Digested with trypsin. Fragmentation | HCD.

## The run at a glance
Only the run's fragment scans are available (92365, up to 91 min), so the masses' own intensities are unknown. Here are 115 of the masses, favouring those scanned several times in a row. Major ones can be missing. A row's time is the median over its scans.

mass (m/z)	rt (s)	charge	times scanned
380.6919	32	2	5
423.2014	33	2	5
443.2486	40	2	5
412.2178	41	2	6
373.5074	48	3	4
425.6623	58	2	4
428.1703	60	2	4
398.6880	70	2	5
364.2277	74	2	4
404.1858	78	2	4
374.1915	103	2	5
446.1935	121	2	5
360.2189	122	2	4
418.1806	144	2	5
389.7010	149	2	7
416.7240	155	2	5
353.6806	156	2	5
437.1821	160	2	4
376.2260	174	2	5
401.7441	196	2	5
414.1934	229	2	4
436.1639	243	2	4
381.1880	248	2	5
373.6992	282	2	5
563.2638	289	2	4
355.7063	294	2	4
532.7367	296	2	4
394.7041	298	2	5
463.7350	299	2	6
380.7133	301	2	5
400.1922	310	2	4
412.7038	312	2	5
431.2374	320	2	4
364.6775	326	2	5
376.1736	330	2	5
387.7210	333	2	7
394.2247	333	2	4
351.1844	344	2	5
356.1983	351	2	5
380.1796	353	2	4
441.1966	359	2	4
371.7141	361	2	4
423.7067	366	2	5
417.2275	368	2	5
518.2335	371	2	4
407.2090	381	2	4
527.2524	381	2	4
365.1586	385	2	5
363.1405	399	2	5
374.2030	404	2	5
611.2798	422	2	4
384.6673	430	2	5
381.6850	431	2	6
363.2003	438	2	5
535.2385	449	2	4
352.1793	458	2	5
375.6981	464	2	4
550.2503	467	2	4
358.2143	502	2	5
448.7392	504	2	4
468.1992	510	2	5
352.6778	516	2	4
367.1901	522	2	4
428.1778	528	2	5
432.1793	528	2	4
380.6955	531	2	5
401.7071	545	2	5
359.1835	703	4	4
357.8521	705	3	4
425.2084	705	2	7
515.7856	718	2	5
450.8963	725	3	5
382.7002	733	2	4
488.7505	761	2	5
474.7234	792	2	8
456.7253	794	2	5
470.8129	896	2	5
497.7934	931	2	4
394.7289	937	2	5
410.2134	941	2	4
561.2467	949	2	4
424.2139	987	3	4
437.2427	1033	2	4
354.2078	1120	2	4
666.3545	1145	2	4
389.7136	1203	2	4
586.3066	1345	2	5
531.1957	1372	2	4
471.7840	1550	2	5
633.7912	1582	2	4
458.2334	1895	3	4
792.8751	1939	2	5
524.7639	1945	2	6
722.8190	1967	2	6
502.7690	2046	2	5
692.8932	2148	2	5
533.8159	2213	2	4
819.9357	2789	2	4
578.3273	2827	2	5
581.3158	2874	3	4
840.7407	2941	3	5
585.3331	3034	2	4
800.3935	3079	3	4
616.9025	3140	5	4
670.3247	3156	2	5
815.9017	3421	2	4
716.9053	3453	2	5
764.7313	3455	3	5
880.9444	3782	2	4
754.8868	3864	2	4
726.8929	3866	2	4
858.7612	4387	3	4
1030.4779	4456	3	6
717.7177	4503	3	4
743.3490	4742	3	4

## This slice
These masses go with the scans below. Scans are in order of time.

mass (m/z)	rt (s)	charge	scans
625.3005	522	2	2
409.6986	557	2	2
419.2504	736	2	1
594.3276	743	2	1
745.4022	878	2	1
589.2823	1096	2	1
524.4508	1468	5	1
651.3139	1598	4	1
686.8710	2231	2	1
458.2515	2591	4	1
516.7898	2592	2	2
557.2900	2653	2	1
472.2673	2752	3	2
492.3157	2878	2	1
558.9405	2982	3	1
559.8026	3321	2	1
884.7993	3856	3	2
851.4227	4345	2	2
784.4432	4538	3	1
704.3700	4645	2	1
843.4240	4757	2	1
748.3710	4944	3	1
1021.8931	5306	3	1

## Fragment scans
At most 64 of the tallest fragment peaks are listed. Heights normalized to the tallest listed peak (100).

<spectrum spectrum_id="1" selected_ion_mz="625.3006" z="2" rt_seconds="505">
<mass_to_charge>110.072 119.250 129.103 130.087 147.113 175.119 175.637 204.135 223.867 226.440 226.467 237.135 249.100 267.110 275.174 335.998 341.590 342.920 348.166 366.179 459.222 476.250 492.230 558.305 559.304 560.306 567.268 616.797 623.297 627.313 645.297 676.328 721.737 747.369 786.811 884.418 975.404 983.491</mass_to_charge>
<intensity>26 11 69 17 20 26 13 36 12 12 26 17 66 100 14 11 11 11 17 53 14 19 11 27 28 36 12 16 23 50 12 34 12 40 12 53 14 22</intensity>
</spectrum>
Assigned peaks:
y1 147.113
y2 204.135
y3 275.174
y5 476.250
y7 676.328
y8 747.369
y9 884.418
y10 983.491
b2 267.110
b3 366.179
y1-H2O 129.103
y1-NH3 130.087
y5-NH3 459.222
b2-H2O 249.100
b3-H2O 348.166
p-NH3++ 616.797
internal-HV 237.135
imm. H 110.072
Call: EHVHAAESNAGK
Match confidence: 0.99

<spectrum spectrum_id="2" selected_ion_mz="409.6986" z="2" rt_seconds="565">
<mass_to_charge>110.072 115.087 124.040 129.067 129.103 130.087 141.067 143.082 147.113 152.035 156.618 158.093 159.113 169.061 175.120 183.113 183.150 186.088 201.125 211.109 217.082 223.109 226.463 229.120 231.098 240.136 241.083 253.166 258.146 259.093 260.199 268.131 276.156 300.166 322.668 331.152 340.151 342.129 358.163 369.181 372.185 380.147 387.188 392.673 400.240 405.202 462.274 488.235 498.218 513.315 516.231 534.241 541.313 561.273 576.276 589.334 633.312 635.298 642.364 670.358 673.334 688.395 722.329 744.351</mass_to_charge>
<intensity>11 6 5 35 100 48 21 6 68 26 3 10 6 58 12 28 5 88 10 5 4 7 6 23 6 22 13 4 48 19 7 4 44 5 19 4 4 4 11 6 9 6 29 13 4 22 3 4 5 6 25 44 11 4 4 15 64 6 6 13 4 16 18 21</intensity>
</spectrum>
Assigned peaks:
y1 147.113
y2 276.156
y3 405.202
y4 534.241
y5 633.312
b2 186.088
y1-H2O 129.103
y1-NH3 130.087
y2-H2O 258.146
y3-H2O 387.188
y4-H2O 516.231
y6-NH3 744.351
y6-H2O++ 372.185
b2-NH3 169.061
b3-NH3 268.131
a2 158.093
internal-VE-CO 201.125
internal-VE-H2O 211.109
internal-VE 229.120
internal-EE-CO 231.098
internal-EE-H2O 241.083
internal-EE 259.093
internal-VEE-H2O 340.151
internal-VEE 358.163
Call: GQVEEEK
Match confidence: 0.90

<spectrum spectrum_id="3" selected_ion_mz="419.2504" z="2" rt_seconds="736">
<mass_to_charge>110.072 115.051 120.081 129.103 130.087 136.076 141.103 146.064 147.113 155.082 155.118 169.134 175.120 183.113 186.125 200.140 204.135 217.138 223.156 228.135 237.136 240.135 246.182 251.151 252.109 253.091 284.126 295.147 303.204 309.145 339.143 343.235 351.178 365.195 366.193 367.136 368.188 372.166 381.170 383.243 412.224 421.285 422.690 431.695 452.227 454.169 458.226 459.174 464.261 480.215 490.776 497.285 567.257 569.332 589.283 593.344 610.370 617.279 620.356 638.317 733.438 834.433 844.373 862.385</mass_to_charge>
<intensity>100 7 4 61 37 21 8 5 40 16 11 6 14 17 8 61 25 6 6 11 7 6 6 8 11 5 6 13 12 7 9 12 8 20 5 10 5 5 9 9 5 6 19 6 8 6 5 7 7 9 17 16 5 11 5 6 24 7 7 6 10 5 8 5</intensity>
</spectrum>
Assigned peaks:
y1 147.113
y2 246.182
y3 383.243
y4 497.285
y5 610.370
b2 228.135
y1-H2O 129.103
y1-NH3 130.087
y5-NH3 593.344
a2 200.140
internal-NHV 351.178
internal-INH 365.195
internal-INHV 464.261
imm. H 110.072
Call: NLINHVK
Match confidence: 0.85
Other contenders: another sequence or form [0.15]

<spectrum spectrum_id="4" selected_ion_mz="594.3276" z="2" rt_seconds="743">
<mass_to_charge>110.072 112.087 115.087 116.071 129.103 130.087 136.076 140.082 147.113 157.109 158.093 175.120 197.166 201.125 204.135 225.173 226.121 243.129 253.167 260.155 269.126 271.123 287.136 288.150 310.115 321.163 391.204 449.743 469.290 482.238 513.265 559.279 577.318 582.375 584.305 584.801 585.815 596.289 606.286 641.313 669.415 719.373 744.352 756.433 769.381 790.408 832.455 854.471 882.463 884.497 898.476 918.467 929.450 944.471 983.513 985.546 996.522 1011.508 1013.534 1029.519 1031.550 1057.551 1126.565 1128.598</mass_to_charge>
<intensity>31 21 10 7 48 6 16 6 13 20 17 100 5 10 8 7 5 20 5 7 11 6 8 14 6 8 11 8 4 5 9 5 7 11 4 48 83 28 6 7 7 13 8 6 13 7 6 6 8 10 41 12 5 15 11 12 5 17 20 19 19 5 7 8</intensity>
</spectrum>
Assigned peaks:
y1 175.120
y5 606.286
y6 719.373
y7 790.408
y8 918.467
y9 1031.550
b4 469.290
b5 582.375
b7 756.433
b8 884.497
b9 1013.534
y1-H2O 157.109
y1-NH3 158.093
y2-NH3 287.136
b2-NH3 253.167
b9-NH3 996.522
a9 985.546
p-NH3++ 585.815
imm. R-NH3 112.087
Call: RLQALSSQER
Match confidence: 0.99
Looks chimeric with: RMPQQQLER, charge 2, m/z 593.31; its peaks: b2 288.150, b4 513.265, b6 769.381, b7 882.463, y7 898.476, b8 1011.508, y8 1029.519

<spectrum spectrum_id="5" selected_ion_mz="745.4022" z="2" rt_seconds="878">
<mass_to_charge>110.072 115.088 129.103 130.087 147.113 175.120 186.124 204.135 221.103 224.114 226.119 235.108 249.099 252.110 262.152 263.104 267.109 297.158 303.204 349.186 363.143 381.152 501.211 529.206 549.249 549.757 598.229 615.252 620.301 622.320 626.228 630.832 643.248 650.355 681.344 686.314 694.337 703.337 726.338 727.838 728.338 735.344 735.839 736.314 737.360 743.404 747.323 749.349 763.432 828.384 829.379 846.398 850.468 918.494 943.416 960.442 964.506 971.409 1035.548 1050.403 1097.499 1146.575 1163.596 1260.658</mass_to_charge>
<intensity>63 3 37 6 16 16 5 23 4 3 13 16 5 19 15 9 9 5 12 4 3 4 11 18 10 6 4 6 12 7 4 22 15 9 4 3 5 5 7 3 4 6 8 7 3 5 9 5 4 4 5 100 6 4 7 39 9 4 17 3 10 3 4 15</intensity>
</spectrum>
Assigned peaks:
y1 175.120
y2 262.152
y3 349.186
y6 650.355
y7 763.432
y8 850.468
y9 964.506
y10 1035.548
y11 1163.596
y12 1260.658
y12++ 630.832
y11-NH3 1146.575
Call: KTPQANSITTVSSR
Match confidence: 0.99

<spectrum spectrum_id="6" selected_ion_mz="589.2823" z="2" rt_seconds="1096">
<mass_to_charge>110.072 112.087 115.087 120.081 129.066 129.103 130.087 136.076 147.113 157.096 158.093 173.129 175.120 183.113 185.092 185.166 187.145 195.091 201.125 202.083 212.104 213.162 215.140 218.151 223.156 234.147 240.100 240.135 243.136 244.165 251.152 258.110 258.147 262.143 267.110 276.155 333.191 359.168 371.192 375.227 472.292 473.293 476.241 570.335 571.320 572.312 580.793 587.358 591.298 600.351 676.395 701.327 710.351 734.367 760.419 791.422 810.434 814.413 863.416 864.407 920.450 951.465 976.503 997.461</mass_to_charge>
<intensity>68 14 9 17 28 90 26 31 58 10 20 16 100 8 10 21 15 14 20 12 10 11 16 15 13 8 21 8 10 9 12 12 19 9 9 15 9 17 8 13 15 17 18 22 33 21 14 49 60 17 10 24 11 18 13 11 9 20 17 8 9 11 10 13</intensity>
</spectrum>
Assigned peaks:
y1 147.113
y2 276.155
y3 375.227
y6 676.395
y7 791.422
y8 920.450
b2 258.110
y1-H2O 129.103
y1-NH3 130.087
y2-H2O 258.147
b2-H2O 240.100
Call: EQEDTSLVEK
Match confidence: 0.90

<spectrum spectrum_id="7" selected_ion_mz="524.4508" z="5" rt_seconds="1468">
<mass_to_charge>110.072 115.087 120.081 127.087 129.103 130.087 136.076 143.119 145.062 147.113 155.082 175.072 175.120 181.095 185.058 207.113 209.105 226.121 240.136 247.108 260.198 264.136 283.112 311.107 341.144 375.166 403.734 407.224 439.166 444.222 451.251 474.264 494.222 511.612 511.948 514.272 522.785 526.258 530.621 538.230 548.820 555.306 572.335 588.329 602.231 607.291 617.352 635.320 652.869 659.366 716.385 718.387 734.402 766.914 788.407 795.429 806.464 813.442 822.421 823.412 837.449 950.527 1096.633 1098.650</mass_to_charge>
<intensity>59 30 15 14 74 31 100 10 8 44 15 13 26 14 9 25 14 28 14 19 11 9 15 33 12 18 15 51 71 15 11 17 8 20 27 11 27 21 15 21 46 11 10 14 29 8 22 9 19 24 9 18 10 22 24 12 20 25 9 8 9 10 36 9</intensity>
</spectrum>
Assigned peaks:
y1 147.113
y2 260.198
y9 1096.633
y9++ 548.820
y10++ 617.352
y11++ 652.869
y12++ 718.387
y13++ 766.914
y13+++ 511.612
y14++ 795.429
y14+++ 530.621
b2 311.107
b3 439.166
b4 602.231
y1-H2O 129.103
y1-NH3 130.087
b2-CH4SO 247.108
b3-CH4SO 375.166
b4-CH4SO 538.230
a2 283.112
internal-GP-CO 127.087
internal-SG 145.062
internal-GP 155.082
internal-AH 209.105
internal-PQ 226.121
internal-PQD 341.144
imm. H 110.072
imm. Y 136.076
y13+++ isotope 511.948
Call: M[Oxidation]YQYPQDSGPMAHPVRPHSYIK
Match confidence: 0.99

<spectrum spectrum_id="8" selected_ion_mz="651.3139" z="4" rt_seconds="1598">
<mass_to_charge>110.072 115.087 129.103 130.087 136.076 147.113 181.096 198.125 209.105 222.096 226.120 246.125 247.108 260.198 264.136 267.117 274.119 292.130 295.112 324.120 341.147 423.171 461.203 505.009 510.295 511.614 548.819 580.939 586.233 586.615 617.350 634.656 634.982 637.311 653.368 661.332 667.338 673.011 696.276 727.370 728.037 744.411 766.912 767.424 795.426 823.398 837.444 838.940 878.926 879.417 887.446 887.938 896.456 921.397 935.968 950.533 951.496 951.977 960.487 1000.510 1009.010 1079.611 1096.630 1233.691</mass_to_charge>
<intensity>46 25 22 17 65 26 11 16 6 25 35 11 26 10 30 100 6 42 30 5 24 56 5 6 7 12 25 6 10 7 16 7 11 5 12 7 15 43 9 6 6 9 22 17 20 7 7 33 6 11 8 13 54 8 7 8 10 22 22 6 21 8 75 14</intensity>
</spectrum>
Against scan 7, the neutral mass is about 15.99 Da lighter. Recurring here: scan 7's y1, y2, y9, y9++, y10++, y13++, y13+++ and y14++. Moved by the same mass: scan 7's b2 to 295.112, b3 to 423.171, b4 to 586.233.
Assigned peaks:
y1 147.113
y2 260.198
y4 510.295
y6 744.411
y9 1096.630
y9++ 548.819
y10 1233.691
y10++ 617.350
y13++ 766.912
y13+++ 511.614
y14++ 795.426
y15++ 838.940
y16++ 896.456
y17++ 960.487
y18++ 1009.010
y18+++ 673.011
y19+++ 727.370
b2 295.112
b3 423.171
b4 586.233
y1-H2O 129.103
y1-NH3 130.087
y9-NH3 1079.611
y16-H2O++ 887.446
y16-NH3++ 887.938
y17-NH3++ 951.977
a2 267.117
internal-PQ-CO 198.125
internal-AH 209.105
internal-PQ 226.120
internal-YQ-CO 264.136
internal-YQ 292.130
internal-PQD 341.147
imm. H 110.072
imm. Y 136.076
Call: MYQYPQDSGPMAHPVRPHSYIK
Match confidence: 0.99

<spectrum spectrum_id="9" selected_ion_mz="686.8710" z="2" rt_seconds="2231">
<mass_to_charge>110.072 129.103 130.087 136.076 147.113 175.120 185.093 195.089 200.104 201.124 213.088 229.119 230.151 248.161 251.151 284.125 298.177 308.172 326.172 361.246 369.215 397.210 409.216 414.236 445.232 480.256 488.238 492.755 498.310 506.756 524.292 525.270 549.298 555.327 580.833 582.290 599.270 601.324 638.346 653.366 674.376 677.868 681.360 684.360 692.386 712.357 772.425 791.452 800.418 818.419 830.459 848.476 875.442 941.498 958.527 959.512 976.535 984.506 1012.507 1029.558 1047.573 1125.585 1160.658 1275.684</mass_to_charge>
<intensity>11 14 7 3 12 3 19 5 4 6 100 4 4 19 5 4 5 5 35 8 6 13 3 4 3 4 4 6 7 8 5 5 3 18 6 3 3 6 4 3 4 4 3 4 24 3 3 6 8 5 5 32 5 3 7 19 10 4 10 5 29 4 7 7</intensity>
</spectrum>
Assigned peaks:
y1 147.113
y2 248.161
y3 361.246
y4 498.310
y5 555.327
y6 692.386
y7 791.452
y8 848.476
y9 976.535
y10 1047.573
y10++ 524.292
y11 1160.658
y11++ 580.833
y12 1275.684
y12++ 638.346
b2 213.088
b3 326.172
b4 397.210
b5 525.270
b6 582.290
b7 681.360
b8 818.419
b9 875.442
b10 1012.507
b10++ 506.756
b11 1125.585
y1-H2O 129.103
y1-NH3 130.087
y2-H2O 230.151
y6-H2O 674.376
y8-H2O 830.459
y9-H2O 958.527
y9-NH3 959.512
y9-NH3++ 480.256
y10-H2O 1029.558
a2 185.093
a3 298.177
a4 369.215
a7 653.366
a10 984.506
p-H2O++ 677.868
internal-HG 195.089
internal-AQ 200.104
internal-DI-CO 201.124
internal-DI 229.119
internal-HL 251.151
internal-GHL 308.172
internal-HGHL 445.232
imm. H 110.072
Call: PDIAQGVHGHLTK
Match confidence: 0.99

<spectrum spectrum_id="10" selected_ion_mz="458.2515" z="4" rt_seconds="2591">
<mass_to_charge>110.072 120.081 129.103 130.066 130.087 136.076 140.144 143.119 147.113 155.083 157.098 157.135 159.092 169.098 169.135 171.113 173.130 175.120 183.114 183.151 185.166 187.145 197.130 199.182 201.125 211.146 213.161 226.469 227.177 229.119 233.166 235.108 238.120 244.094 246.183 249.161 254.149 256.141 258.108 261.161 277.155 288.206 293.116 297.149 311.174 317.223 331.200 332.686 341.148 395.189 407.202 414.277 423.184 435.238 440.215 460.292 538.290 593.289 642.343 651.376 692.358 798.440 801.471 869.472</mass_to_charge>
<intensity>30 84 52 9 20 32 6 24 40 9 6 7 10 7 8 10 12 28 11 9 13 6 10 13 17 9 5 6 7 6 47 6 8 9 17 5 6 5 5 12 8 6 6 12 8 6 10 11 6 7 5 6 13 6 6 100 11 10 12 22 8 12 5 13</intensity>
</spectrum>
Assigned peaks:
y1 147.113
y2 246.183
y3 317.223
y6 642.343
y9 869.472
y9++ 435.238
b2 155.083
b4 423.184
b6 593.289
b6++ 297.149
b7 692.358
b12++ 538.290
y1-H2O 129.103
y1-NH3 130.087
a4 395.189
imm. H 110.072
Call: PGMHIGVVGLGGLGHMAVK
Match confidence: 0.99

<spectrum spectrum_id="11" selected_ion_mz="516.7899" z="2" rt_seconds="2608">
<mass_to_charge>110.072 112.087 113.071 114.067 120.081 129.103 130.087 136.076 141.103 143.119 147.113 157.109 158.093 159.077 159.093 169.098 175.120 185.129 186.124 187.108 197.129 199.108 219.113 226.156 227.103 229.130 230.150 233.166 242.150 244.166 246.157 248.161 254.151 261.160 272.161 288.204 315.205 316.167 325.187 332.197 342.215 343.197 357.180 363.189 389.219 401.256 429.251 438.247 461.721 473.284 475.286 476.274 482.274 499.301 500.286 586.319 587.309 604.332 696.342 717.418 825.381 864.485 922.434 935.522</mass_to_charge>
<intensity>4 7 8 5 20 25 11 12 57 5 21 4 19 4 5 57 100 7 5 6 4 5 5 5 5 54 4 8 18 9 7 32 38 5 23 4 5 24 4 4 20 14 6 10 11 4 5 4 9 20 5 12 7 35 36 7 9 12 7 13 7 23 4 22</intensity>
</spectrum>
Assigned peaks:
y1 147.113
y2 248.161
y3 363.189
y4 476.274
y5 604.332
y6 717.418
y7 864.485
y8 935.522
b2 169.098
b3 316.167
b4 429.251
y1-H2O 129.103
y1-NH3 130.087
y2-H2O 230.150
y5-H2O 586.319
y5-NH3 587.309
a2 141.103
a4 401.256
internal-AFI 332.197
internal-QLD 357.180
internal-FIQ 389.219
imm. F 120.081
Call: PAFIQLDTK
Match confidence: 0.99

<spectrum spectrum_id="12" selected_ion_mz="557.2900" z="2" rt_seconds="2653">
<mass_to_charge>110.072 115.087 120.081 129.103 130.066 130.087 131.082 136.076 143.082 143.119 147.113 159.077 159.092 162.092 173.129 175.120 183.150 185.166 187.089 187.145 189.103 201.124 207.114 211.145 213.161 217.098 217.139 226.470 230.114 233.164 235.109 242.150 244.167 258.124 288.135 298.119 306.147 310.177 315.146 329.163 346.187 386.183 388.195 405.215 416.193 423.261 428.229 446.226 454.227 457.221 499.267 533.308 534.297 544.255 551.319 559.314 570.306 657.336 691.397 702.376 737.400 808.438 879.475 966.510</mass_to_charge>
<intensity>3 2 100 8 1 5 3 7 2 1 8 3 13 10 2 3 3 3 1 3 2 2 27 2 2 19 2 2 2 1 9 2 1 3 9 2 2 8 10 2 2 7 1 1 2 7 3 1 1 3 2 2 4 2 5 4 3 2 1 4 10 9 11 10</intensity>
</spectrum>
Assigned peaks:
y1 147.113
y2 310.177
y3 423.261
y4 551.319
y5 737.400
y6 808.438
y7 879.475
y8 966.510
b2 235.109
b3 306.147
y1-H2O 129.103
y1-NH3 130.087
y4-H2O 533.308
y4-NH3 534.297
b2-H2O 217.098
b3-H2O 288.135
a2 207.114
internal-AA-CO 115.087
internal-SA-CO 131.082
internal-AA 143.082
internal-SA 159.077
internal-SAA 230.114
internal-QL 242.150
internal-AW 258.124
internal-WQ 315.146
internal-AAW 329.163
internal-AWQ 386.183
internal-QLY 405.215
internal-SAAW 416.193
internal-WQL 428.229
internal-AAWQ 457.221
internal-AWQL 499.267
imm. F 120.081
imm. Y 136.076
imm. W 159.092
Call: FSAAWQLYK
Match confidence: 0.99

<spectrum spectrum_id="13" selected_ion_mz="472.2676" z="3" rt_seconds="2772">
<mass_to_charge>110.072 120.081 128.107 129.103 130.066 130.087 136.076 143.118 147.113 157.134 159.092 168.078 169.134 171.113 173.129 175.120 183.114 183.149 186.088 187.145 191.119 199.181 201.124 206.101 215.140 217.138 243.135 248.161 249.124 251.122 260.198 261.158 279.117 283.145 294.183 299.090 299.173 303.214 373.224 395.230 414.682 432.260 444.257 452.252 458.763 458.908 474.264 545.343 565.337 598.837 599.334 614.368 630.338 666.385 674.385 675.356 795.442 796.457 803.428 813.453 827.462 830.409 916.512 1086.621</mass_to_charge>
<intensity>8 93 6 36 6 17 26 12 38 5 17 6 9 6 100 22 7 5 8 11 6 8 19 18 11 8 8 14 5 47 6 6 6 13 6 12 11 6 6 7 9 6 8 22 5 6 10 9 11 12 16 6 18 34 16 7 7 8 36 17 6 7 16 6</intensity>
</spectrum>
Assigned peaks:
y1 147.113
y2 303.214
y3 432.260
y4 545.343
y5 674.385
y6 803.428
y7 916.512
y7++ 458.763
y9 1086.621
b2 201.124
y1-H2O 129.103
y1-NH3 130.087
y10-H2O++ 598.837
y10-NH3++ 599.334
b2-H2O 183.114
a2 173.129
internal-QGL 299.173
Call: TVQGLIEELERK
Match confidence: 0.99
Looks chimeric with: MFTIGFTK, charge 2, m/z 472.75; its peaks: y2 248.161, b2 279.117, y3 395.230, y4 452.252, y5 565.337, y6 666.385, y7 813.453

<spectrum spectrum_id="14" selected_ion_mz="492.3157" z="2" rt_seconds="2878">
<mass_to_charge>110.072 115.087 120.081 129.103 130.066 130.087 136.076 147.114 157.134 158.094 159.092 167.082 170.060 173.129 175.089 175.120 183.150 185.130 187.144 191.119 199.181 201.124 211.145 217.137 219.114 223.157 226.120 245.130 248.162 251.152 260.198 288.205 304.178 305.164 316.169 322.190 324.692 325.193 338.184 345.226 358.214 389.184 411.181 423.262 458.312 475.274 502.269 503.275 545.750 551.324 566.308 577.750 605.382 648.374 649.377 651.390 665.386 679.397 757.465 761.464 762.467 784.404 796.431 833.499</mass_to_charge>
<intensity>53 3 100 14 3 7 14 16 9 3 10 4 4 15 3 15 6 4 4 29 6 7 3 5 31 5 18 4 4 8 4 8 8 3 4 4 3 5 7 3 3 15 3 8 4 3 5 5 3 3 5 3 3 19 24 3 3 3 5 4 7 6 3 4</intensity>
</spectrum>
Assigned peaks: -
Call: no peptide assigned

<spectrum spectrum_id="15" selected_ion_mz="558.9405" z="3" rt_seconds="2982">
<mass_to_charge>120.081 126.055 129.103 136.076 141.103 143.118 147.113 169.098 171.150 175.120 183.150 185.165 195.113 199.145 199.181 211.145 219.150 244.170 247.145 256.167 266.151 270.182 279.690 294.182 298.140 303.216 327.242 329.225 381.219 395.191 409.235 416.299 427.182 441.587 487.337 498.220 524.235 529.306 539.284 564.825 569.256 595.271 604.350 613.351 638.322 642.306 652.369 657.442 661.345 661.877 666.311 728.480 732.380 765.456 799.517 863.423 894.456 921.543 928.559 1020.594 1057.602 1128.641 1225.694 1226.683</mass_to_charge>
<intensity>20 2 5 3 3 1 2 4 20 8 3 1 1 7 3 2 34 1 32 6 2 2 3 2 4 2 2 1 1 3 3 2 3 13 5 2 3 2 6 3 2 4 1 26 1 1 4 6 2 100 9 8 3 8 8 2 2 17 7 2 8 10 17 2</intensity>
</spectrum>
Assigned peaks:
y1 175.120
y5 661.345
y6 732.380
y7 863.423
imm. F 120.081
Call: IMANPDVAMAFQNPR
Match confidence: 0.75
Other contenders: another sequence or form [0.25]

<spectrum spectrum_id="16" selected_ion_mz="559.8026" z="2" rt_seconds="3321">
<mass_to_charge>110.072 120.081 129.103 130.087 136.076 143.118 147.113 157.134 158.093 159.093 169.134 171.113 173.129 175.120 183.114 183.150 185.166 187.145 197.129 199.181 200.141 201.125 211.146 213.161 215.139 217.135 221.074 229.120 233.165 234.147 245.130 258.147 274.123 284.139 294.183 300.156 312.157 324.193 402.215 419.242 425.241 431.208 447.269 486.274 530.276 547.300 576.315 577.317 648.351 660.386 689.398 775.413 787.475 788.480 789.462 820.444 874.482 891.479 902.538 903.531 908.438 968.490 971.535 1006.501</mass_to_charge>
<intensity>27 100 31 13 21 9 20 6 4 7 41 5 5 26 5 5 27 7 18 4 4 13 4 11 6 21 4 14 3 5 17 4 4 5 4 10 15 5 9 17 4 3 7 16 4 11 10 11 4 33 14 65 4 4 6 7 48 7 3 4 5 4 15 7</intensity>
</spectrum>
Assigned peaks:
y1 175.120
y3 419.242
y4 547.300
y5 660.386
y6 775.413
y7 874.482
y8 971.535
y8++ 486.274
b2 245.130
y1-NH3 158.093
y3-NH3 402.215
y4-NH3 530.276
a2 217.135
internal-PV-CO 169.134
internal-PV 197.129
internal-DI-CO 201.125
internal-DI 229.120
internal-PVD 312.157
internal-PVDI 425.241
imm. F 120.081
Call: FPVDIQPFR
Match confidence: 0.99

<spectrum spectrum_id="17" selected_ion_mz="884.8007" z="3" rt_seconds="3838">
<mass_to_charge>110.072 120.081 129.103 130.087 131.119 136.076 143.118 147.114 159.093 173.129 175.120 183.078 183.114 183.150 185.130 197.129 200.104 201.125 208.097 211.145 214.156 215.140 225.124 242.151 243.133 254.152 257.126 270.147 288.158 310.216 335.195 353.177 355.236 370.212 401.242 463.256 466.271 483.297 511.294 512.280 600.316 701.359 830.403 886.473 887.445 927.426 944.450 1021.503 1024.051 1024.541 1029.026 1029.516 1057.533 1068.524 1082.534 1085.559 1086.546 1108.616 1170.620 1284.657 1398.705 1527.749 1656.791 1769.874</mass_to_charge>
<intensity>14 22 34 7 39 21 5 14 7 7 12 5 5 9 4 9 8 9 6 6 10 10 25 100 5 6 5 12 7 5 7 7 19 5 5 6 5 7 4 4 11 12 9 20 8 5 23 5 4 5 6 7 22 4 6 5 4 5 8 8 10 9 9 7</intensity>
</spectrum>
Assigned peaks:
y1 147.114
y3 335.195
y4 463.256
y5 600.316
y6 701.359
y7 830.403
y8 944.450
y9 1057.533
y10 1170.620
y11 1284.657
y12 1398.705
y13 1527.749
y14 1656.791
y15 1769.874
y18++ 1029.026
y19++ 1085.559
b2 242.151
b3 355.236
b4 483.297
y1-H2O 129.103
y1-NH3 130.087
y3-H2O++ 159.093
y8-NH3 927.426
b2-NH3 225.124
b4-NH3 466.271
a2 214.156
internal-LS-CO 173.129
internal-LS-H2O 183.114
internal-LS 201.125
internal-LSS-H2O 270.147
internal-LSS 288.158
internal-QLQ 370.212
internal-LSSI 401.242
imm. H 110.072
Call: LQLQLSSILEENNLLNETHQTSK
Match confidence: 0.99

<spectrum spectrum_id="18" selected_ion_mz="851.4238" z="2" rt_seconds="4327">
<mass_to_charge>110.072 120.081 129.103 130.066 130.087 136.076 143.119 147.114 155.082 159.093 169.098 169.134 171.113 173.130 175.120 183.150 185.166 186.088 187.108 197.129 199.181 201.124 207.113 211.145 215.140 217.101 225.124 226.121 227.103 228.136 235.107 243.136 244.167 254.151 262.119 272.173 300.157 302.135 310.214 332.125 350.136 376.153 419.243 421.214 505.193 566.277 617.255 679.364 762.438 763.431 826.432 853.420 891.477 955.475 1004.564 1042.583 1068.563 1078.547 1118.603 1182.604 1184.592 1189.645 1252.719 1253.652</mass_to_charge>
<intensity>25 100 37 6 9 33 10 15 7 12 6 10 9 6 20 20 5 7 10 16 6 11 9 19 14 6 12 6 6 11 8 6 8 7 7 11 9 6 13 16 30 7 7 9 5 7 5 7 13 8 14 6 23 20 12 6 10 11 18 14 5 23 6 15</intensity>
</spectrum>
Assigned peaks:
y1 175.120
y2 272.173
y3 419.243
y4 566.277
y5 679.364
y6 826.432
y7 955.475
y8 1068.563
y9 1182.604
y10 1253.652
b2 235.107
b3 350.136
y6-CH4SO 762.438
y7-CH4SO 891.477
y8-CH4SO 1004.564
y9-CH4SO 1118.603
y10-CH4SO 1189.645
b2-H2O 217.101
b3-H2O 332.125
b6-NH3 617.255
a2 207.113
internal-SDV 302.135
imm. F 120.081
Call: FSDVANLEFLM[Oxidation]FPR
Match confidence: 0.90

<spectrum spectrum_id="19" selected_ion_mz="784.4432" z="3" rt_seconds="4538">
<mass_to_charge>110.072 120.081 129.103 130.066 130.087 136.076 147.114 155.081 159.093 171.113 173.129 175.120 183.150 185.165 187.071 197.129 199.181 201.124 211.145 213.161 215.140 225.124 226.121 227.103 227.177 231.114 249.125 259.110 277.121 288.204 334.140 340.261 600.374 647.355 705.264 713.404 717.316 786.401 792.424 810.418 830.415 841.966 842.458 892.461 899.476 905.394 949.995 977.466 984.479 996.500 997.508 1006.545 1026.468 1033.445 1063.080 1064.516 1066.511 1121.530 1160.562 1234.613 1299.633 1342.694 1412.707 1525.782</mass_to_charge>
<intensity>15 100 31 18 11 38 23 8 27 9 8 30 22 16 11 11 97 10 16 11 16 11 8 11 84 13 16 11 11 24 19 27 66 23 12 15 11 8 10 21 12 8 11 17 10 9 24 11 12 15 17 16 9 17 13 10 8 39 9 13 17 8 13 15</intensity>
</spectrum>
Assigned peaks:
y1 147.114
y6 600.374
y12 1342.694
y15++ 792.424
y16++ 841.966
y17++ 899.476
y18++ 949.995
y19++ 1006.545
y20++ 1063.080
b2 227.177
b3 340.261
y1-H2O 129.103
y1-NH3 130.087
y4-NH3++ 215.140
a2 199.181
Call: LILLTDVAGILEDRNDPGSLVK
Match confidence: 0.45
Other contenders: LLLLTDVAGILEDRNDPGSLVK [0.45]
Leucine and isoleucine cannot be told apart here.
Looks chimeric with: DAFLGSFLYEYSR, charge 2, m/z 784.38; its peaks: y1 175.120, b2 187.071, b3 334.140, y8 1064.516, y9 1121.530, y10 1234.613

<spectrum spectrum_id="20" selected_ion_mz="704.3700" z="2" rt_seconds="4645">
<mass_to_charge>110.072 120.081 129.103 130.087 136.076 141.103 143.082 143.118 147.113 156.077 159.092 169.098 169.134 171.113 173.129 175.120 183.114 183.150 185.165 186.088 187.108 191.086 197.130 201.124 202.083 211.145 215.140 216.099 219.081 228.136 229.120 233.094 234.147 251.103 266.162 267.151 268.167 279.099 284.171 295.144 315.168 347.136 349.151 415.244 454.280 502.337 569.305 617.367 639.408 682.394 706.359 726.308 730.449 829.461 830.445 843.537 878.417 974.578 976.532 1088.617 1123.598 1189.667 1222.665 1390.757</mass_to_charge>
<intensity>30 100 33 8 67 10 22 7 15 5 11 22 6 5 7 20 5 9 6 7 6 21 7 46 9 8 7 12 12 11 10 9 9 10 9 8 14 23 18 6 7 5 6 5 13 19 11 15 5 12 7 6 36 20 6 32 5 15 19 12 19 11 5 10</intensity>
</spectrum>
Assigned peaks:
y1 175.120
y4 502.337
y5 617.367
y6 730.449
y7 843.537
y8 974.578
y9 1088.617
y10 1189.667
b2 219.081
a2 191.086
Call: SMTNMILDILTR
Match confidence: 0.99

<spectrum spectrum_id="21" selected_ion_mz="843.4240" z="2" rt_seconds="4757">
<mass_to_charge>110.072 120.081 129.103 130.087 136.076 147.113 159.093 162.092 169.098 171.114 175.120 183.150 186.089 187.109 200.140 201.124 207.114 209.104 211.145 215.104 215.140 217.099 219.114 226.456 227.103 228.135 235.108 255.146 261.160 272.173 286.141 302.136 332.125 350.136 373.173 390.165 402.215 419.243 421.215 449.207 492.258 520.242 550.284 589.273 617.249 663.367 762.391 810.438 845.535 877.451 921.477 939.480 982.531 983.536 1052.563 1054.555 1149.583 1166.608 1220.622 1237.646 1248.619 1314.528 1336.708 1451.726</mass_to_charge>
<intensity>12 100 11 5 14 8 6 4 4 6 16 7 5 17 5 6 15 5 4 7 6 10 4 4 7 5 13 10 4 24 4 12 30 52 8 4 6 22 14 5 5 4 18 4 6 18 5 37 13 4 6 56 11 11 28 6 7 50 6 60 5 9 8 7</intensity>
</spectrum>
Against scan 18, the neutral mass is about 16.00 Da lighter. The peaks in common include that scan's b2, b3, y1, y2 and y3. Moved by the same mass: that scan's y4 to 550.284, y5 to 663.367, y6 to 810.438, y7 to 939.480, y8 to 1052.563.
Assigned peaks:
y1 175.120
y2 272.173
y3 419.243
y4 550.284
y5 663.367
y6 810.438
y7 939.480
y8 1052.563
y9 1166.608
y10 1237.646
y11 1336.708
b2 235.108
b3 350.136
b4 449.207
b5 520.242
y2-NH3 255.146
y3-NH3 402.215
y7-H2O 921.477
y9-NH3 1149.583
y10-NH3 1220.622
b2-H2O 217.099
b3-H2O 332.125
a2 207.114
internal-VA 171.114
internal-AN 186.089
internal-DV-CO 187.109
internal-NL-CO 200.140
internal-DV 215.104
internal-NL 228.135
internal-FL 261.160
internal-DVA 286.141
internal-SDV 302.136
internal-SDVA 373.173
imm. F 120.081
Call: FSDVANLEFLMFPR
Match confidence: 0.99

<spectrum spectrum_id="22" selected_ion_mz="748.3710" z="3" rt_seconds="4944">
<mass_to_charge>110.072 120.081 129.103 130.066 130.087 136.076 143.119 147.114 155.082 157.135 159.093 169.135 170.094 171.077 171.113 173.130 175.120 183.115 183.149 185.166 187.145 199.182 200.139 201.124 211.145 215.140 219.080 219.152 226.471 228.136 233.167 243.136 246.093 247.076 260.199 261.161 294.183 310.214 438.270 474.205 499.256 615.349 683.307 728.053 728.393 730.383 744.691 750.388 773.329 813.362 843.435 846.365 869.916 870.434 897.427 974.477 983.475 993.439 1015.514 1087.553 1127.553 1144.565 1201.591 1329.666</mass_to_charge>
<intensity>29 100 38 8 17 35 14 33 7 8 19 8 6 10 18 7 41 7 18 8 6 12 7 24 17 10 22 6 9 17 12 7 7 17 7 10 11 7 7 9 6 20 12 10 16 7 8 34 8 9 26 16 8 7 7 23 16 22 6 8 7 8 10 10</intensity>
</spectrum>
Assigned peaks:
y1 175.120
y5 615.349
y7 843.435
y8 974.477
y9 1087.553
y10 1201.591
y11 1329.666
b2 247.076
b4 474.205
b8-NH3 897.427
a2 219.080
internal-PLV 310.214
internal-PLVQ 438.270
Call: DMLNMPLVQNLMNNPETIR
Match confidence: 0.99

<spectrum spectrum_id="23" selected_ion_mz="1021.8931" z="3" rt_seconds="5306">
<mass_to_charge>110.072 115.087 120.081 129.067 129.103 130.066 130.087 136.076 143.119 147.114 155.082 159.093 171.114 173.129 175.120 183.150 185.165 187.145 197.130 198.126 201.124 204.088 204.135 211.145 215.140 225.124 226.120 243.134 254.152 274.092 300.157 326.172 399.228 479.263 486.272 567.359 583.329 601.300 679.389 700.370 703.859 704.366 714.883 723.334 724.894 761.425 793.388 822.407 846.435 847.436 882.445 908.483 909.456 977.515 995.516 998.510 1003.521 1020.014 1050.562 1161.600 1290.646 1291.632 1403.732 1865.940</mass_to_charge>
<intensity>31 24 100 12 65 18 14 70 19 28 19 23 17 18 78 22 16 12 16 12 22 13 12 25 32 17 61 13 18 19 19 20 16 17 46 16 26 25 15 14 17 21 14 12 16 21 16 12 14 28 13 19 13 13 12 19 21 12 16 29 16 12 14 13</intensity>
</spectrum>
Assigned peaks:
y1 147.114
y2 204.135
y6 486.272
y7 601.300
y8 700.370
y9 847.436
y11 1003.521
y13 1161.600
y14 1290.646
y15 1403.732
b3 326.172
b5 567.359
b9 1050.562
b13++ 724.894
y1-H2O 129.103
y1-NH3 130.087
internal-PGA 226.120
internal-ELG 300.157
internal-LGID 399.228
imm. F 120.081
imm. W 159.093
Call: DPLKLPWAELGIDIVIEGTGVFVDGPGAGK
Match confidence: 0.90

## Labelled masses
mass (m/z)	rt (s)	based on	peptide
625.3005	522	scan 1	EHVHAAESNAGK
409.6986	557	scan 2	GQVEEEK
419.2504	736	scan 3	NLINHVK
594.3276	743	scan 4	RLQALSSQER
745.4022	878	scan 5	KTPQANSITTVSSR
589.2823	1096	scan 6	EQEDTSLVEK
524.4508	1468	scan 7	M[Oxidation]YQYPQDSGPMAHPVRPHSYIK
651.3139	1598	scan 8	MYQYPQDSGPMAHPVRPHSYIK
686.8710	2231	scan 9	PDIAQGVHGHLTK
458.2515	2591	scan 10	PGMHIGVVGLGGLGHMAVK
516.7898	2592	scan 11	PAFIQLDTK
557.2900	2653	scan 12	FSAAWQLYK
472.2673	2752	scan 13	TVQGLIEELERK
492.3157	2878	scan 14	unlabelled
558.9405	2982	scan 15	IMANPDVAMAFQNPR (uncertain)
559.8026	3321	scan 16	FPVDIQPFR
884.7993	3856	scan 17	LQLQLSSILEENNLLNETHQTSK
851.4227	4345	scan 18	FSDVANLEFLM[Oxidation]FPR
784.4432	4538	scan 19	LILLTDVAGILEDRNDPGSLVK (I or L uncertain)
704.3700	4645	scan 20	SMTNMILDILTR
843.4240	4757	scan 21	FSDVANLEFLMFPR
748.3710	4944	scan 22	DMLNMPLVQNLMNNPETIR
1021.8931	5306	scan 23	DPLKLPWAELGIDIVIEGTGVFVDGPGAGK